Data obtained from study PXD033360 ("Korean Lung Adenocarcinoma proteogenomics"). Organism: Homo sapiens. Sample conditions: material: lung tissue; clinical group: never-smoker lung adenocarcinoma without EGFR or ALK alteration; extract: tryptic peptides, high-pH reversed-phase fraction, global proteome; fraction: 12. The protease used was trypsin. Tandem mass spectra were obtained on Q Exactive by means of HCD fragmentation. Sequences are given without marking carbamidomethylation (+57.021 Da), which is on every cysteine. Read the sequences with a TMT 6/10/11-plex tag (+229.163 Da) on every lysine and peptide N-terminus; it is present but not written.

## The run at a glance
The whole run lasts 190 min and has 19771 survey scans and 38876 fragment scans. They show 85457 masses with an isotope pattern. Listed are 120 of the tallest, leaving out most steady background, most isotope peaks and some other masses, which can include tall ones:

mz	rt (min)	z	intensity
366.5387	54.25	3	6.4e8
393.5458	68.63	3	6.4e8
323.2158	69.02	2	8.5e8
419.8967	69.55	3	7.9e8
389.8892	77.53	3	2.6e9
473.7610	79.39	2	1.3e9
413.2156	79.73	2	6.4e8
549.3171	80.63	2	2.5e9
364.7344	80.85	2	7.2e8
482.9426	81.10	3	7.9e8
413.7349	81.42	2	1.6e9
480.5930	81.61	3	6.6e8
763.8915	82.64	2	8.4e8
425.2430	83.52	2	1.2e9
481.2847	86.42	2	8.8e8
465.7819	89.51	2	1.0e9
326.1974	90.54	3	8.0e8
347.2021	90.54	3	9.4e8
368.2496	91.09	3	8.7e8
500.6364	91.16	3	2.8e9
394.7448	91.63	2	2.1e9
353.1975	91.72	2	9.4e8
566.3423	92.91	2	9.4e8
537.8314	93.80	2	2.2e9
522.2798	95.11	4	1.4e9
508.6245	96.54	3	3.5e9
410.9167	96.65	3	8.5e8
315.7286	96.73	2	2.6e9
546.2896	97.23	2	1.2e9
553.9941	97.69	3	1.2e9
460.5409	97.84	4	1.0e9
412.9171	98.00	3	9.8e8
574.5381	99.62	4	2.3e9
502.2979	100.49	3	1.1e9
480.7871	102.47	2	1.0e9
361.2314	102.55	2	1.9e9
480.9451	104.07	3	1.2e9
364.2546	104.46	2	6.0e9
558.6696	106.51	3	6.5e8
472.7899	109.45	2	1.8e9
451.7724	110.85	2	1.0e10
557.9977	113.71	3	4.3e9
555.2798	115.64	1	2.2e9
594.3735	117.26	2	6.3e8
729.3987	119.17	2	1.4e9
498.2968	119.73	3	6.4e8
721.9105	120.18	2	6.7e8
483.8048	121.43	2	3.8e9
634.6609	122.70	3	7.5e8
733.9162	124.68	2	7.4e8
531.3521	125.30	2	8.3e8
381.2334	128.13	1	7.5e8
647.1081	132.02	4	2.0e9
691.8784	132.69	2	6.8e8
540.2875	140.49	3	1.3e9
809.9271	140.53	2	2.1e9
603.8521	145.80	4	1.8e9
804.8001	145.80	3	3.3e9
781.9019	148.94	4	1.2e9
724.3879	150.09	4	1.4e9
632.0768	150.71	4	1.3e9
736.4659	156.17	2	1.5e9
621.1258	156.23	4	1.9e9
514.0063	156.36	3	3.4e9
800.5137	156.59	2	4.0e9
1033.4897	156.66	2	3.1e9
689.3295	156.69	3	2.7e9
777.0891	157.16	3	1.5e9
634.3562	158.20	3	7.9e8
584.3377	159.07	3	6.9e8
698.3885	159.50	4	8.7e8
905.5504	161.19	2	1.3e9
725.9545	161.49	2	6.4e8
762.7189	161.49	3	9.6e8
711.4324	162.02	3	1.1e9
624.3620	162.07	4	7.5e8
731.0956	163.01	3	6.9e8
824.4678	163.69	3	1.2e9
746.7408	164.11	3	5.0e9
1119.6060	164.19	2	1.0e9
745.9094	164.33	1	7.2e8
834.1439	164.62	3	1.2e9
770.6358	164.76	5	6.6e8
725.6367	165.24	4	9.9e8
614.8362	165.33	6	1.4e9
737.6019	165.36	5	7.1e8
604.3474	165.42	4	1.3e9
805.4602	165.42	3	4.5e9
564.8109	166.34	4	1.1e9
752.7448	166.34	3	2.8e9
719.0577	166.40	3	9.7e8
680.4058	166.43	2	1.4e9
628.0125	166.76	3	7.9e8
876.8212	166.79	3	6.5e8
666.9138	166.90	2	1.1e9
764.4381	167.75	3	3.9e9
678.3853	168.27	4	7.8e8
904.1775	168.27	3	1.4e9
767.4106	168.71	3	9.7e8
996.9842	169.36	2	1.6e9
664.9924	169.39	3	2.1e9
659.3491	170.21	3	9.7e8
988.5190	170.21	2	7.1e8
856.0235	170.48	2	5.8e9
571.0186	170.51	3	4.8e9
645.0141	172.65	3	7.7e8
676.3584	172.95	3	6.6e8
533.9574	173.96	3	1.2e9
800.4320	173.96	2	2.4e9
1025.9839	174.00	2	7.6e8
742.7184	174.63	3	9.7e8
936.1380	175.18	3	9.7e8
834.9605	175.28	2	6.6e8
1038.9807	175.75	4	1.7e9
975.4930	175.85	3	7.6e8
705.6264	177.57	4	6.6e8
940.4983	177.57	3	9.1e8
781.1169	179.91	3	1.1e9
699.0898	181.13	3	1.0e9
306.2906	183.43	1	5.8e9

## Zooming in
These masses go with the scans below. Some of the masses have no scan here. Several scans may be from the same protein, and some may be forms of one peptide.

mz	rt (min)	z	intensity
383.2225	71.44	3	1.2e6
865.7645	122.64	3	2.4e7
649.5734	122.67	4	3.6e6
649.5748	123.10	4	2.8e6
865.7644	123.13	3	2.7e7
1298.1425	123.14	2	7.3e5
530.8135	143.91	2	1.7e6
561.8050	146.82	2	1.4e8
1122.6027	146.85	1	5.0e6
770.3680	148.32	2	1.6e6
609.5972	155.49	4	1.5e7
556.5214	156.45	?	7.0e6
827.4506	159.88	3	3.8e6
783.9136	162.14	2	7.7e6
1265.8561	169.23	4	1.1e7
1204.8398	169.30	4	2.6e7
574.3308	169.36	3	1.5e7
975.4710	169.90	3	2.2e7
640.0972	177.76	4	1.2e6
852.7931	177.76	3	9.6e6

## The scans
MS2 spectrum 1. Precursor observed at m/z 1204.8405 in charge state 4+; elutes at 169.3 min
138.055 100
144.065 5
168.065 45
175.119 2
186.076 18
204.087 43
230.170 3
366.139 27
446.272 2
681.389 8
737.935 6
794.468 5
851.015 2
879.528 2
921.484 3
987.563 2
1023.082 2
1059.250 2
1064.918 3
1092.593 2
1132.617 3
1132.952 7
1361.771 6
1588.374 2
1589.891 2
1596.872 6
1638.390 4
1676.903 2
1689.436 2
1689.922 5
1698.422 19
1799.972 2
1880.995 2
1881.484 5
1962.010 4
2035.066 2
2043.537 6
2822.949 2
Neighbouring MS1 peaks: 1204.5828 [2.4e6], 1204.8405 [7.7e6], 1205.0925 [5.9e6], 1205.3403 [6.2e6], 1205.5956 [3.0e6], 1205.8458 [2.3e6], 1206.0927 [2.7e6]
Assignments:
  138.055 oxonium HexNAc fragment
  144.065 oxonium HexNAc fragment
  168.065 oxonium HexNAc-2H2O
  175.119 y1
  186.076 oxonium HexNAc-H2O
  204.087 oxonium HexNAc
  230.170 tag ion
  366.139 oxonium HexHexNAc
  446.272 y4
  681.389 b10^2
  737.935 b11^2
  794.468 b12^2
  851.015 b13^2
  879.528 b14^2
  921.484 y8
  987.563 b16^2
  1023.082 b17^2
  1064.918 Y0^3
  1132.617 Y1^3
  1132.952 Y1^3 13C
  1361.771 b10
  1596.872 Y0^2
  1698.422 Y1^2
  1799.972 Y2^2
  1880.995 Y3^2
  1881.484 Y3^2 13C
  1962.010 Y4^2
Best candidate: LSLHRPALEDLLLGSEAN(HexNAc4Hex5)LTCTLTGLR at M+1
Probability correct: 90%
Runners-up: -

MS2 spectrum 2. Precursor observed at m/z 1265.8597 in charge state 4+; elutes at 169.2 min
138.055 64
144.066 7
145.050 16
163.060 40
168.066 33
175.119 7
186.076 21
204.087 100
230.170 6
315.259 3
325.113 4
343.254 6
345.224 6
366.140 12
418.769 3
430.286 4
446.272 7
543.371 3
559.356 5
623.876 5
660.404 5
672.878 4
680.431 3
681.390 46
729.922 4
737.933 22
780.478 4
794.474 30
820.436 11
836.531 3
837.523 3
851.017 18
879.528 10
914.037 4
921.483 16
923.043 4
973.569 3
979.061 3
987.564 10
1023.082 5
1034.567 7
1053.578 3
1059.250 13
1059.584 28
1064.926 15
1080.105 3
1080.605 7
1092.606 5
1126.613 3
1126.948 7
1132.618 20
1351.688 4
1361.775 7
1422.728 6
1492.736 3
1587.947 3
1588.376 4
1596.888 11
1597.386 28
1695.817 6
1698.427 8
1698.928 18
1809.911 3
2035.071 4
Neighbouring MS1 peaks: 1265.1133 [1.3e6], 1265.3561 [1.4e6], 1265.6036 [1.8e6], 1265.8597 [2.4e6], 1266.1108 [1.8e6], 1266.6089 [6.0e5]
Assignments:
  138.055 oxonium HexNAc fragment
  144.066 oxonium HexNAc fragment
  168.066 oxonium HexNAc-2H2O
  175.119 y1
  186.076 oxonium HexNAc-H2O
  204.087 oxonium HexNAc
  230.170 tag ion
  315.259 a1
  343.254 b1
  345.224 y3
  366.140 oxonium HexHexNAc
  418.769 b5^2
  430.286 b2
  446.272 y4
  543.371 b3
  559.356 y5
  623.876 b9^2
  660.404 y6
  672.878 b10-NH3^2
  680.431 b4
  681.390 b10^2
  737.933 b11^2
  794.474 b12^2
  820.436 y7
  836.531 b5
  851.017 b13^2
  879.528 b14^2
  914.037 b15-H2O^2
  921.483 y8
  923.043 b15^2
  987.564 b16^2
  1023.082 b17^2
  1034.567 y9
  1064.926 Y0^3
  1080.105 b18^2
  1080.605 b18^2 13C
  1132.618 Y1^3
  1361.775 b10
  1492.736 y14
  1587.947 b12
  1596.888 Y0^2
  1597.386 Y0^2 13C
  1698.427 Y1^2
  1698.928 Y1^2 13C
Best candidate: LSLHRPALEDLLLGSEAN(HexNAc6Hex4)LTCTLTGLR at M+1
Probability correct: 90%
Runners-up: -

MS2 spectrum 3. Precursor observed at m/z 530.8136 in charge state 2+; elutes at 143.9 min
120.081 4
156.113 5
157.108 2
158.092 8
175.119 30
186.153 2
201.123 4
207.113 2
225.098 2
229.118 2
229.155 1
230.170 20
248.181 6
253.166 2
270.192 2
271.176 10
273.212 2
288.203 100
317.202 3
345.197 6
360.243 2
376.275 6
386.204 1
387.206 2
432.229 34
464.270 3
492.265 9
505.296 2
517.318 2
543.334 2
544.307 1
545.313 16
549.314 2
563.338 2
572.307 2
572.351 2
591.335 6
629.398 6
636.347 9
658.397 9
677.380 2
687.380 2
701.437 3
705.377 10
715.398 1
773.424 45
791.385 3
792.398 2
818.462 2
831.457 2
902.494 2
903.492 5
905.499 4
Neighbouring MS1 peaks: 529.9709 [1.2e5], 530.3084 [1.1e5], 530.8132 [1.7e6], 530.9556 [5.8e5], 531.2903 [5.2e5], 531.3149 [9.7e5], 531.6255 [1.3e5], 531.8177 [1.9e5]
Assignments:
  157.108 y1-H2O
  158.092 y1-NH3
  175.119 y1
  201.123 internal DI-CO
  229.118 internal DI
  230.170 tag ion
  270.192 y2-H2O
  271.176 y2-NH3
  288.203 y2
  317.202 b1
  386.204 y3-NH3
  432.229 b2
  517.318 a3
  545.313 b3
  629.398 y5
  658.397 b4
  773.424 b5
Best candidate: SDILDLR
Probability correct: 75%
Runners-up: SDIIDLR (prob. 20%)

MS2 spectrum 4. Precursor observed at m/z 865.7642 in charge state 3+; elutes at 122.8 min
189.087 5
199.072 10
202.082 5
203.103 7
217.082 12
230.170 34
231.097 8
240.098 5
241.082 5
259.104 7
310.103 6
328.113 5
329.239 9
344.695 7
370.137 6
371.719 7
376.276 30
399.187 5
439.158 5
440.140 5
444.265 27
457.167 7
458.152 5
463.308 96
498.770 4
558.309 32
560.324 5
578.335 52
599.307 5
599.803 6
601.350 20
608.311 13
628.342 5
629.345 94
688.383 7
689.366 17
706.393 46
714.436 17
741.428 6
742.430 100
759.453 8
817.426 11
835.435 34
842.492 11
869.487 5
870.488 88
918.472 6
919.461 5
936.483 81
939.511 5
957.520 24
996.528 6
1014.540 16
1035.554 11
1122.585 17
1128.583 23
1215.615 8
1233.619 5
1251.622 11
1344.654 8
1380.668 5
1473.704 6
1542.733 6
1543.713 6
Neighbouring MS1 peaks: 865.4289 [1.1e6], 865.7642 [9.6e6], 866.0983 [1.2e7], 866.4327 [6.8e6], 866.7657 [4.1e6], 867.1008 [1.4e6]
Assignments:
  189.087 internal SQ(deam)-CO
  199.072 internal SQ(deam)-H2O
  202.082 internal NS
  203.103 internal TE-CO
  217.082 internal SQ(deam)
  230.170 tag ion
  231.097 internal TE
  259.104 internal SGN
  329.239 b1
  344.695 y4-H2O^2
  376.276 y1
  444.265 b2
  463.308 y2
  558.309 b3
  560.324 y3-H2O
  578.335 y3
  601.350 a4
  629.345 b4
  688.383 y4-H2O
  689.366 y4-NH3
  706.393 y4
  714.436 a5
  742.430 b5
  817.426 y5-H2O
  835.435 y5
  842.492 a6
  870.488 b6
  918.472 y6-H2O
  919.461 y6-NH3
  936.483 y6
  939.511 b7-H2O
  957.520 b7
  996.528 b8-H2O
  1014.540 b8
  1035.554 y7
  1122.585 y8
  1128.583 b9
  1215.615 b10
  1233.619 y9-H2O
  1251.622 y9
  1344.654 b11
  1380.668 y10
  1473.704 b12
  1542.733 b13-H2O
  1543.713 b13-NH3
Best candidate: VDNALQSGNSQ(deam)ESVTEQDSK
Probability correct: 99%
Runners-up: -

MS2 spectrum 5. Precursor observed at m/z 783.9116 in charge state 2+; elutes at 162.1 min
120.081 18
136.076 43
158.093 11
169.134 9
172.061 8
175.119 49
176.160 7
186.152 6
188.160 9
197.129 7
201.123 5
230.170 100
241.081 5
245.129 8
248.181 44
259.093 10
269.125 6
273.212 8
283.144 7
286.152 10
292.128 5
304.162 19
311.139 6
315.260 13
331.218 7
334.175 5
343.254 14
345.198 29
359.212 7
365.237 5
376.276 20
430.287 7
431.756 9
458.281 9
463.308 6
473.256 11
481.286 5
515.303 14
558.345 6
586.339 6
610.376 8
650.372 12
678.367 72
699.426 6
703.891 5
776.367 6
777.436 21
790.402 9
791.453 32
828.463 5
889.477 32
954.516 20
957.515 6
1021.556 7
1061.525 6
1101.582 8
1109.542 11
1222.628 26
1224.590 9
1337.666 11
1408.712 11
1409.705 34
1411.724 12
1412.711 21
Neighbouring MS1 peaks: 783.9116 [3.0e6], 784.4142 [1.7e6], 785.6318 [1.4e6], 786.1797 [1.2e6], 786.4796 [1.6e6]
Assignments:
  120.081 imm. F
  136.076 imm. Y
  158.093 y1-NH3
  175.119 y1
  230.170 tag ion
  286.152 y2-NH3
  334.175 internal LGY
  345.198 b1
  430.287 a2
  458.281 b2
  515.303 b3
  650.372 a4
  678.367 b4
  776.367 y5
  791.453 b5
  954.516 b6
  1101.582 b7
  1109.542 y8
  1222.628 y9
Best candidate: DLGYIYFYQR
Probability correct: 99%
Runners-up: -

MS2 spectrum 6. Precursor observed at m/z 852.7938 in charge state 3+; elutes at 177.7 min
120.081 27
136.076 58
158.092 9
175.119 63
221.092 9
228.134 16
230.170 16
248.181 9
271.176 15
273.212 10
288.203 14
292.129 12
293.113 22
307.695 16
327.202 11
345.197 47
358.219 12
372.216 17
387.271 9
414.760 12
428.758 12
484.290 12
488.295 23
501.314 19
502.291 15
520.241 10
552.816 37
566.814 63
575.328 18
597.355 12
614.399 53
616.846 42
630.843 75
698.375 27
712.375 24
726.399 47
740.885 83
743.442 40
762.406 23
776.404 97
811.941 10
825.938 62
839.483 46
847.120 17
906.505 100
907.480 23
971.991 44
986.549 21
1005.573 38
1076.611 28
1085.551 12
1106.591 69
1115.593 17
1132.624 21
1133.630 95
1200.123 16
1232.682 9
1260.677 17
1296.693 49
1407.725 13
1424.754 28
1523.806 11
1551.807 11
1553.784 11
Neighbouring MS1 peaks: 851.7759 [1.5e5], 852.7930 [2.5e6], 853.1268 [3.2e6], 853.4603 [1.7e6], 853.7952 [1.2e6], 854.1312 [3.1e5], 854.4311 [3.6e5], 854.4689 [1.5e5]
Assignments:
  120.081 imm. F
  136.076 imm. Y
  158.092 y1-NH3
  175.119 y1
  221.092 internal YG
  228.134 internal IN
  230.170 tag ion
  271.176 y2-NH3
  288.203 y2
  292.129 internal QY
  293.113 internal YE
  307.695 b3^2
  327.202 internal INV
  345.197 b1
  372.216 b4^2
  387.271 y3
  428.758 b5^2
  484.290 y4-NH3
  501.314 y4
  502.291 b6^2
  520.241 internal YEIN
  566.814 b7^2
  597.355 b3-NH3
  614.399 y5
  630.843 b8^2
  712.375 b9^2
  726.399 b4-NH3
  740.885 b10^2
  743.442 y6
  776.404 b11^2
  825.938 b12^2
  839.483 b5-NH3
  847.120 parent-NH3^3
  906.505 y7
  971.991 b14^2
  986.549 b6-NH3
  1005.573 y8
  1076.611 y9
  1085.551 b16^2
  1106.591 y18^2
  1115.593 b7-NH3
  1132.624 b7
  1133.630 y10
  1232.682 a8
  1260.677 b8
  1296.693 y11
  1407.725 y12-NH3
  1424.754 y12
  1523.806 a11
  1551.807 b11
  1553.784 y13
Best candidate: DLRELFEQYGAVYEINVLR
Probability correct: 99%
Runners-up: -

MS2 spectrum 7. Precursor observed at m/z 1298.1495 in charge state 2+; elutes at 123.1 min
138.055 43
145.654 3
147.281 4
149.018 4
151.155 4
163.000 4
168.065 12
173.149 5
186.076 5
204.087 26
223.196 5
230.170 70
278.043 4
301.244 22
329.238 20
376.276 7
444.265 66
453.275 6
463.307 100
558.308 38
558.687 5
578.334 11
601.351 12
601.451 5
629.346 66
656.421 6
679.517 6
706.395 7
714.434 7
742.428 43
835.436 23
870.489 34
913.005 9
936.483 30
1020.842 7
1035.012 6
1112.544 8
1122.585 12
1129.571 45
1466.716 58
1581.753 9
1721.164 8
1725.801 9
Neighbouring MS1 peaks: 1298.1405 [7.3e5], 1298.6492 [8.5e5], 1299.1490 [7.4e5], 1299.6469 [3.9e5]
Same neutral mass as scan 4, at another charge and at about the same time. A modification may sit on another residue here, which would move the fragments between the two sites. The peaks in common include scan 4's b6, y1, y2, y3, y4, y5, y6 and y8.
Assignments:
  230.170 tag ion
  301.244 a1
  329.238 b1
  376.276 y1
  444.265 b2
  463.307 y2
  558.308 b3
  578.334 y3
  601.351 a4
  629.346 b4
  706.395 y4
  714.434 a5
  742.428 b5
  835.436 y5
  870.489 b6
  936.483 y6
  1112.544 b9-NH3
  1122.585 y8
  1129.571 b9
  1466.716 y11
  1581.753 y12
  1725.801 y14
Best candidate: VDNALQSGN(deam)SQESVTEQDSK
Probability correct: 90%
Runners-up: -

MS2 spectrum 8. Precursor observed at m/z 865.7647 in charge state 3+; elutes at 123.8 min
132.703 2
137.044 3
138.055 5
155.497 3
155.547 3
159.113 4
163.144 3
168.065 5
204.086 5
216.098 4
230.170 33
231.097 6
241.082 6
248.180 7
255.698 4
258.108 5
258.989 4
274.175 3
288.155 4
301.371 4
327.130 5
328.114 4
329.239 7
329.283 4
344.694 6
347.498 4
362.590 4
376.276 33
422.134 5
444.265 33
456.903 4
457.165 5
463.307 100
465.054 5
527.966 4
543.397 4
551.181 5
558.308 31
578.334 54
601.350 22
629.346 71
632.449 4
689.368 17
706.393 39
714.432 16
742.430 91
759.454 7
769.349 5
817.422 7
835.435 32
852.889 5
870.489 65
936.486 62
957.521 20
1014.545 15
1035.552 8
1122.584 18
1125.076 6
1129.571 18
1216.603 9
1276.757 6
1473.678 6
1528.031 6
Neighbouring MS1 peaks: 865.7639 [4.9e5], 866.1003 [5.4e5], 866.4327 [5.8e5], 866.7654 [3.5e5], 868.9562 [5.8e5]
The same precursor as scan 4. A modification may sit on another residue here, which would move the fragments between the two sites. Recurring here: that scan's y1, y2, y3, y4, y5, y6, y7 and y8.
Assignments:
  216.098 internal QS
  230.170 tag ion
  231.097 internal TE
  258.108 internal QE
  288.155 internal SVT
  329.239 b1
  344.694 y4-H2O^2
  376.276 y1
  444.265 b2
  463.307 y2
  558.308 b3
  578.334 y3
  601.350 a4
  629.346 b4
  689.368 y4-NH3
  706.393 y4
  714.432 a5
  742.430 b5
  817.422 y5-H2O
  835.435 y5
  870.489 b6
  936.486 y6
  957.521 b7
  1014.545 b8
  1035.552 y7
  1122.584 y8
  1129.571 b9
  1216.603 b10
Best candidate: VDNALQSGN(deam)SQESVTEQDSK
Probability correct: 99%
Runners-up: -

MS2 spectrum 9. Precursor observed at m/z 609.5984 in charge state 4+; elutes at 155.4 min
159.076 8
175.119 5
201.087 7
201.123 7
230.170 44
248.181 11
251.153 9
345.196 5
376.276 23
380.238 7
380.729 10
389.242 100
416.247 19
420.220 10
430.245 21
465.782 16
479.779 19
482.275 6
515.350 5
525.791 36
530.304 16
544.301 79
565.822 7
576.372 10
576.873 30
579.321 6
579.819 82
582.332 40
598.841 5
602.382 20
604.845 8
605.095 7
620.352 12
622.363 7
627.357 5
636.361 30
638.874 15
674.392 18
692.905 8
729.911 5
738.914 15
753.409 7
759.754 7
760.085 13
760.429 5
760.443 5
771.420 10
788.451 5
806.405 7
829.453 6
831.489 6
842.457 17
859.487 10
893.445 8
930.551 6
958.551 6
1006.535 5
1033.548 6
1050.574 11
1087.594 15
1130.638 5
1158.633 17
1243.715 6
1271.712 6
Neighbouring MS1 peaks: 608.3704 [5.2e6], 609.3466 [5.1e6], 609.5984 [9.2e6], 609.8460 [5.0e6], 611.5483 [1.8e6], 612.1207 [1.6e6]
Assignments:
  159.076 internal SA
  201.087 internal EA
  201.123 internal VT
  230.170 tag ion
  251.153 b2^2
  345.196 b1
  376.276 y1
  380.238 y5-H2O^2
  380.729 y5-NH3^2
  389.242 y5^2
  430.245 b6^2
  479.779 b7^2
  482.275 y7^2
  515.350 y2-NH3
  525.791 y8^2
  544.301 b8^2
  579.819 b9^2
  582.332 y9^2
  602.382 y3-NH3
  604.845 parent-H2O^4
  605.095 parent-NH3^4
  627.357 b10-H2O^2
  636.361 b10^2
  638.874 y10^2
  674.392 y11^2
  692.905 b11^2
  729.911 y12-H2O^2
  738.914 y12^2
  771.420 b5-NH3
  788.451 b5
  829.453 b14^2
  831.489 a6
  842.457 b6-NH3
  859.487 b6
  930.551 a7
  958.551 b7
  1033.548 y8-NH3
  1050.574 y8
  1087.594 b8
  1130.638 a9
  1158.633 b9
  1243.715 a10
  1271.712 b10
Best candidate: DRVTSAVEALLSADSASRK at M+1
Probability correct: 99%
Runners-up: -

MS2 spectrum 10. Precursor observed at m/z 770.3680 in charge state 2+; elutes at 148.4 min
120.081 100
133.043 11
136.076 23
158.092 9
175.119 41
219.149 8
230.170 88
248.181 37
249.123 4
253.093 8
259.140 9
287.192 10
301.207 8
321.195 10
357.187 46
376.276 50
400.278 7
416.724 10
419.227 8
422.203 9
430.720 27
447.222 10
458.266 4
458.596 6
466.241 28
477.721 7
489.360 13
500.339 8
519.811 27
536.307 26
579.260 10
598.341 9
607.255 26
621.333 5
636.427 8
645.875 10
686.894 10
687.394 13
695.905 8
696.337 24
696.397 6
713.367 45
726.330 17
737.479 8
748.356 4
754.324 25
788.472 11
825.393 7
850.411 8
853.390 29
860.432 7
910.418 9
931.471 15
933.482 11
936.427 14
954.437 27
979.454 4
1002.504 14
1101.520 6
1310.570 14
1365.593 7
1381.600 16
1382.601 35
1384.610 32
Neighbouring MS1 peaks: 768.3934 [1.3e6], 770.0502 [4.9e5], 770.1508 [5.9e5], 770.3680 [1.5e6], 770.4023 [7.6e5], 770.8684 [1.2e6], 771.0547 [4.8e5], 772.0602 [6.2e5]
Assignments:
  120.081 imm. F
  133.043 imm. C(cam)
  136.076 imm. Y
  158.092 y1-NH3
  175.119 y1
  230.170 tag ion
  259.140 y2-NH3
  287.192 b1
  419.227 a2
  422.203 y3-NH3
  447.222 b2
  579.260 a3
  607.255 b3
  726.330 a4
  754.324 b4
  825.393 a5
  853.390 b5
  933.482 y7
  936.427 b6-H2O
  954.437 b6
Best candidate: GCCFVTFYTR
Probability correct: 99%
Runners-up: -

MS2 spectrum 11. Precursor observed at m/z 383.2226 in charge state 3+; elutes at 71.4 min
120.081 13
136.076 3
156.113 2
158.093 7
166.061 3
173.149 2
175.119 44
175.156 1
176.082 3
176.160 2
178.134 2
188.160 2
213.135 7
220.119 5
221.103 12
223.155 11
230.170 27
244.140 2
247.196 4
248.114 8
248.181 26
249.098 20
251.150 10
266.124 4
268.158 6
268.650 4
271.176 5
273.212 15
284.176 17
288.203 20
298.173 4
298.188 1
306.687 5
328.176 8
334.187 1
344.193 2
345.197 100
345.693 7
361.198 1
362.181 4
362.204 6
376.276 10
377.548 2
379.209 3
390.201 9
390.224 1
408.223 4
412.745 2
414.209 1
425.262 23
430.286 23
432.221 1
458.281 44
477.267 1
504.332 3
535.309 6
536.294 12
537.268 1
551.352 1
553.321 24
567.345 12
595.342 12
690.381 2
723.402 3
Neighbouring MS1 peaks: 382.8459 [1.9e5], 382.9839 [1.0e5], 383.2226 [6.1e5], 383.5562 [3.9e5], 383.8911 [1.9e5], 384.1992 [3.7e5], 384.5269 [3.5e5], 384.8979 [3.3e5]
Assignments:
  158.093 y1-NH3
  175.119 y1
  213.135 y3^2
  223.155 internal LH-CO
  230.170 tag ion
  251.150 internal LH
  266.124 internal HQ
  268.650 y4-NH3^2
  271.176 y2-NH3
  288.203 y2
  298.173 b3^2
  345.197 b1
  345.693 y5^2
  362.204 b4^2
  377.548 parent-NH3^3
  379.209 internal LHQ
  425.262 y3
  430.286 a2
  458.281 b2
  535.309 y4-H2O
  536.294 y4-NH3
  553.321 y4
  567.345 a3
  595.342 b3
  690.381 y5
  723.402 b4
Best candidate: DLHQHLR
Probability correct: 99%
Runners-up: -

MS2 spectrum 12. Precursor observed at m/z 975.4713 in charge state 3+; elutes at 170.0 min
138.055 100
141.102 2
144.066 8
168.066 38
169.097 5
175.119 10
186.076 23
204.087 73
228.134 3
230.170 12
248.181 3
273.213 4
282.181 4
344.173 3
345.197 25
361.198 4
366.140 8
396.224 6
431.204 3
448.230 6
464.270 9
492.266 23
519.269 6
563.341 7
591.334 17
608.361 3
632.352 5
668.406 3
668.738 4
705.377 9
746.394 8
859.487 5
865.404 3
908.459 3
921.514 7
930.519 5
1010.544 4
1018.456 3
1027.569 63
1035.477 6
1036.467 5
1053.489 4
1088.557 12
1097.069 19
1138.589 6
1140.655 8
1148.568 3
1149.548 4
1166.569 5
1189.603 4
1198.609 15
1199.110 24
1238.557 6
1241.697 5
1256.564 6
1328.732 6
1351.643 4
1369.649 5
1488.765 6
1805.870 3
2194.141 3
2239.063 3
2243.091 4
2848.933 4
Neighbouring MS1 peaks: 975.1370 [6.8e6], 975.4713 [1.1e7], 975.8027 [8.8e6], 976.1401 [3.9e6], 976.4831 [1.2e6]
Assignments:
  138.055 oxonium HexNAc fragment
  141.102 internal PA-CO
  144.066 oxonium HexNAc fragment
  168.066 oxonium HexNAc-2H2O
  169.097 internal PA
  175.119 y1
  186.076 oxonium HexNAc-H2O
  204.087 oxonium HexNAc
  228.134 internal LN
  230.170 tag ion
  282.181 internal LPA
  344.173 y2-NH3
  345.197 b1
  361.198 y2
  366.140 oxonium HexHexNAc
  396.224 internal PALN
  431.204 y3-NH3
  448.230 y3
  464.270 a2
  492.266 b2
  519.269 y4
  563.341 a3
  591.334 b3
  632.352 y5
  705.377 b4
  746.394 y6
  865.404 b5
  930.519 y8
  1010.544 y9-NH3
  1027.569 y9
  1035.477 b7-H2O
  1036.467 b7-NH3
  1053.489 b7
  1097.069 Y0^2
  1140.655 y10
  1148.568 b8-H2O
  1149.548 b8-NH3
  1166.569 b8
  1198.609 Y1^2
  1199.110 Y1^2 13C
  1241.697 y11
  1328.732 y12
  1488.765 y13
Best candidate: DFVN(HexNAc2Hex2)CSTLPALNLASWR at M+1
Probability correct: 90%
Runners-up: -

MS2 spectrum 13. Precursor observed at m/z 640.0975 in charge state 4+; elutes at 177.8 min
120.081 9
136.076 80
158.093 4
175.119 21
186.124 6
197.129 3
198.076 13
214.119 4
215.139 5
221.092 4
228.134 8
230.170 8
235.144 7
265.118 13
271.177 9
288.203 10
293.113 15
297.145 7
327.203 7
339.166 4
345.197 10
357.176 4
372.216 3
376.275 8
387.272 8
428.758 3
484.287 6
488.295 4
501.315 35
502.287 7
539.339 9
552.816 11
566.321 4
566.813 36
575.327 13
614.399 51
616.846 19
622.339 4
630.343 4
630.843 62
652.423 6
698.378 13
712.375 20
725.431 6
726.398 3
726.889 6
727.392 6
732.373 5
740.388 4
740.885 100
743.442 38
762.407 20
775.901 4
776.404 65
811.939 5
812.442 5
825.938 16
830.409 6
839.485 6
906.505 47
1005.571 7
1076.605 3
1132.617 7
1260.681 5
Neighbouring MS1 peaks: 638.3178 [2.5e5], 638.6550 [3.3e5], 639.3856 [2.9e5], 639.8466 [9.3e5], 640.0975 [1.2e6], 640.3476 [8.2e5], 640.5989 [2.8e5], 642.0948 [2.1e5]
Assignments:
  120.081 imm. F
  136.076 imm. Y
  158.093 y1-NH3
  175.119 y1
  186.124 internal NV-CO
  214.119 internal NV
  221.092 internal YG
  228.134 internal IN
  230.170 tag ion
  265.118 internal YE-CO
  271.177 y2-NH3
  288.203 y2
  293.113 internal YE
  327.203 internal INV
  339.166 internal EIN-H2O
  345.197 b1
  357.176 internal EIN
  372.216 b4^2
  387.272 y3
  428.758 b5^2
  484.287 y4-NH3
  501.315 y4
  502.287 b6^2
  566.813 b7^2
  614.399 y5
  630.843 b8^2
  712.375 b9^2
  725.431 y6-H2O
  726.398 b4-NH3
  732.373 b10-NH3^2
  740.885 b10^2
  743.442 y6
  776.404 b11^2
  825.938 b12^2
  839.485 b5-NH3
  906.505 y7
  1005.571 y8
  1076.605 y9
  1132.617 b7
  1260.681 b8
Best candidate: DLRELFEQYGAVYEINVLR at M+1
Probability correct: 99%
Runners-up: -

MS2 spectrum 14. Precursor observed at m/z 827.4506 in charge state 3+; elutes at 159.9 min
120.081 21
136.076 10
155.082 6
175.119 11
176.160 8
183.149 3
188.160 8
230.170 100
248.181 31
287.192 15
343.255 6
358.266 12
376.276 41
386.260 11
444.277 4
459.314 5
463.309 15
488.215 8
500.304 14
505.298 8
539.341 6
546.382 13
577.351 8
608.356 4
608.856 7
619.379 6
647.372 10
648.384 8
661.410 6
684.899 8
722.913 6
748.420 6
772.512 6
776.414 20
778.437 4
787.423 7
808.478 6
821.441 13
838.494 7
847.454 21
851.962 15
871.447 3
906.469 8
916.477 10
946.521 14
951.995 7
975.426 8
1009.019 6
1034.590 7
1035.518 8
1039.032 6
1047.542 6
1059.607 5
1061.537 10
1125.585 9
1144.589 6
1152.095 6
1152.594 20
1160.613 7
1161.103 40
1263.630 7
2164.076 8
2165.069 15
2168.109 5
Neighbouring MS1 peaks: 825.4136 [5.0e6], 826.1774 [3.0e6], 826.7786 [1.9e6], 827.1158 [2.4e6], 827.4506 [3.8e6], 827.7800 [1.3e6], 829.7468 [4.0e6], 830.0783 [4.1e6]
Assignments:
  120.081 imm. F
  230.170 tag ion
  287.192 b1
  358.266 a2
  376.276 y1
  386.260 b2
  463.309 y2
  500.304 b3
  577.351 y3
  608.356 b9^2
  608.856 b9^2 13C
  619.379 a4
  647.372 b4
  648.384 y4
  748.420 a5
  776.414 b5
  847.454 b6
  851.962 y13^2
  906.469 y6
  916.477 y14^2
  946.521 b7
  1035.518 y7
  1059.607 b8
  1263.630 y9
Best candidate: GVNFEAVLRVEEEEANSK at M+2
Probability correct: 99%
Runners-up: -

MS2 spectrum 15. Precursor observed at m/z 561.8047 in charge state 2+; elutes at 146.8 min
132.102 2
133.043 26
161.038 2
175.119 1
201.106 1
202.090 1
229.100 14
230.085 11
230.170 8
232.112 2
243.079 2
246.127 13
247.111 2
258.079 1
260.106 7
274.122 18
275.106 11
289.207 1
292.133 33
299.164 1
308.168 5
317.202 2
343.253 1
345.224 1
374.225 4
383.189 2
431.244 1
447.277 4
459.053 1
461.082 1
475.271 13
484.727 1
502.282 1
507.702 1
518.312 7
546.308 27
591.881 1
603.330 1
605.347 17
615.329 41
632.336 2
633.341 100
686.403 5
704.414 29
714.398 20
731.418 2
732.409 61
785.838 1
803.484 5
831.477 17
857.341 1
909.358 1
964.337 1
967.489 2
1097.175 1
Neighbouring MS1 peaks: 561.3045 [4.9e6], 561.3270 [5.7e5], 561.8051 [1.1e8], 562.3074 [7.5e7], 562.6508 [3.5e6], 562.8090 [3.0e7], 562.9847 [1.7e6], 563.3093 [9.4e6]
Assignments:
  132.102 y1
  133.043 imm. C(cam)
  230.170 tag ion
  232.112 internal VC-CO
  260.106 internal VC
  274.122 y2-H2O
  289.207 a1
  292.133 y2
  317.202 b1
  374.225 b2
  447.277 a3
  475.271 b3
  518.312 a4
  546.308 b4
  605.347 a5
  615.329 b5-H2O
  633.341 b5
  704.414 a6
  714.398 b6-H2O
  732.409 b6
  803.484 a7
  831.477 b7
Best candidate: SGTASVVCL
Probability correct: 99%
Runners-up: -

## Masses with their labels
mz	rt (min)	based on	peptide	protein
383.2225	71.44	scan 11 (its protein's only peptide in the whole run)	DLHQHLR	VMA12 (rests on one peptide)
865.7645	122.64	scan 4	VDNALQSGNSQ(deam)ESVTEQDSK	Immunoglobulin kappa light chain (P0DOX7) (or a close relative)
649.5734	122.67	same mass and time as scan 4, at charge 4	VDNALQSGNSQ(deam)ESVTEQDSK	Immunoglobulin kappa light chain (P0DOX7) (or a close relative)
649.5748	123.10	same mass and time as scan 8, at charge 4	VDNALQSGN(deam)SQESVTEQDSK	Immunoglobulin kappa light chain (P0DOX7) (or a close relative)
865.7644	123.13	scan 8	VDNALQSGN(deam)SQESVTEQDSK	Immunoglobulin kappa light chain (P0DOX7) (or a close relative)
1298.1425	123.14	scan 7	VDNALQSGN(deam)SQESVTEQDSK	Immunoglobulin kappa light chain (P0DOX7) (or a close relative)
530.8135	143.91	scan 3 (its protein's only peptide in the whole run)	SDILDLR (I or L uncertain)	COLEC12 (or a close relative) (rests on one peptide)
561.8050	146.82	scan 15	SGTASVVCL	Immunoglobulin kappa light chain (P0DOX7) (or a close relative)
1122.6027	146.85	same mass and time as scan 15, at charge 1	SGTASVVCL	Immunoglobulin kappa light chain (P0DOX7) (or a close relative)
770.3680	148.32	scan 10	GCCFVTFYTR	CELF1 (or a close relative)
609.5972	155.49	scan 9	DRVTSAVEALLSADSASRK at M+1	USP5
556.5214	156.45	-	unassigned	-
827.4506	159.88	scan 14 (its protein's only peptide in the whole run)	GVNFEAVLRVEEEEANSK at M+2	TMCO3 (rests on one peptide)
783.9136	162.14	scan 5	DLGYIYFYQR	USP5
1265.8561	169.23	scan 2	LSLHRPALEDLLLGSEAN(HexNAc6Hex4)LTCTLTGLR at M+1	Immunoglobulin alpha-2 heavy chain (P0DOX2) (or a close relative)
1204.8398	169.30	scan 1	LSLHRPALEDLLLGSEAN(HexNAc4Hex5)LTCTLTGLR at M+1	Immunoglobulin alpha-2 heavy chain (P0DOX2) (or a close relative)
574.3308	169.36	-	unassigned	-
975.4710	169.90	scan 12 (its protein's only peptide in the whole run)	DFVN(HexNAc2Hex2)CSTLPALNLASWR at M+1	MPO (rests on one peptide)
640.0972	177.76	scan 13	DLRELFEQYGAVYEINVLR at M+1	CELF1
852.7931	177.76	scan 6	DLRELFEQYGAVYEINVLR	CELF1

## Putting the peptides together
- Scans 4, 7, 8 and 15: 2 peptides of Immunoglobulin kappa light chain (P0DOX7). These scans cover residues 127-135 and 150-169 of its 214 residues. Each could also come from a close relative.
- Scans 5 and 9: 2 peptides of Ubiquitin carboxyl-terminal hydrolase 5 (USP5, P45974). These scans cover residues 145-163 and 846-855 of its 858 residues.
- Scans 6, 10 and 13: 2 peptides of CUGBP Elav-like family member 1 (CELF1, Q92879). These scans cover residues 31-49 and 60-69 of its 486 residues. 1 of the peptides could also come from a close relative.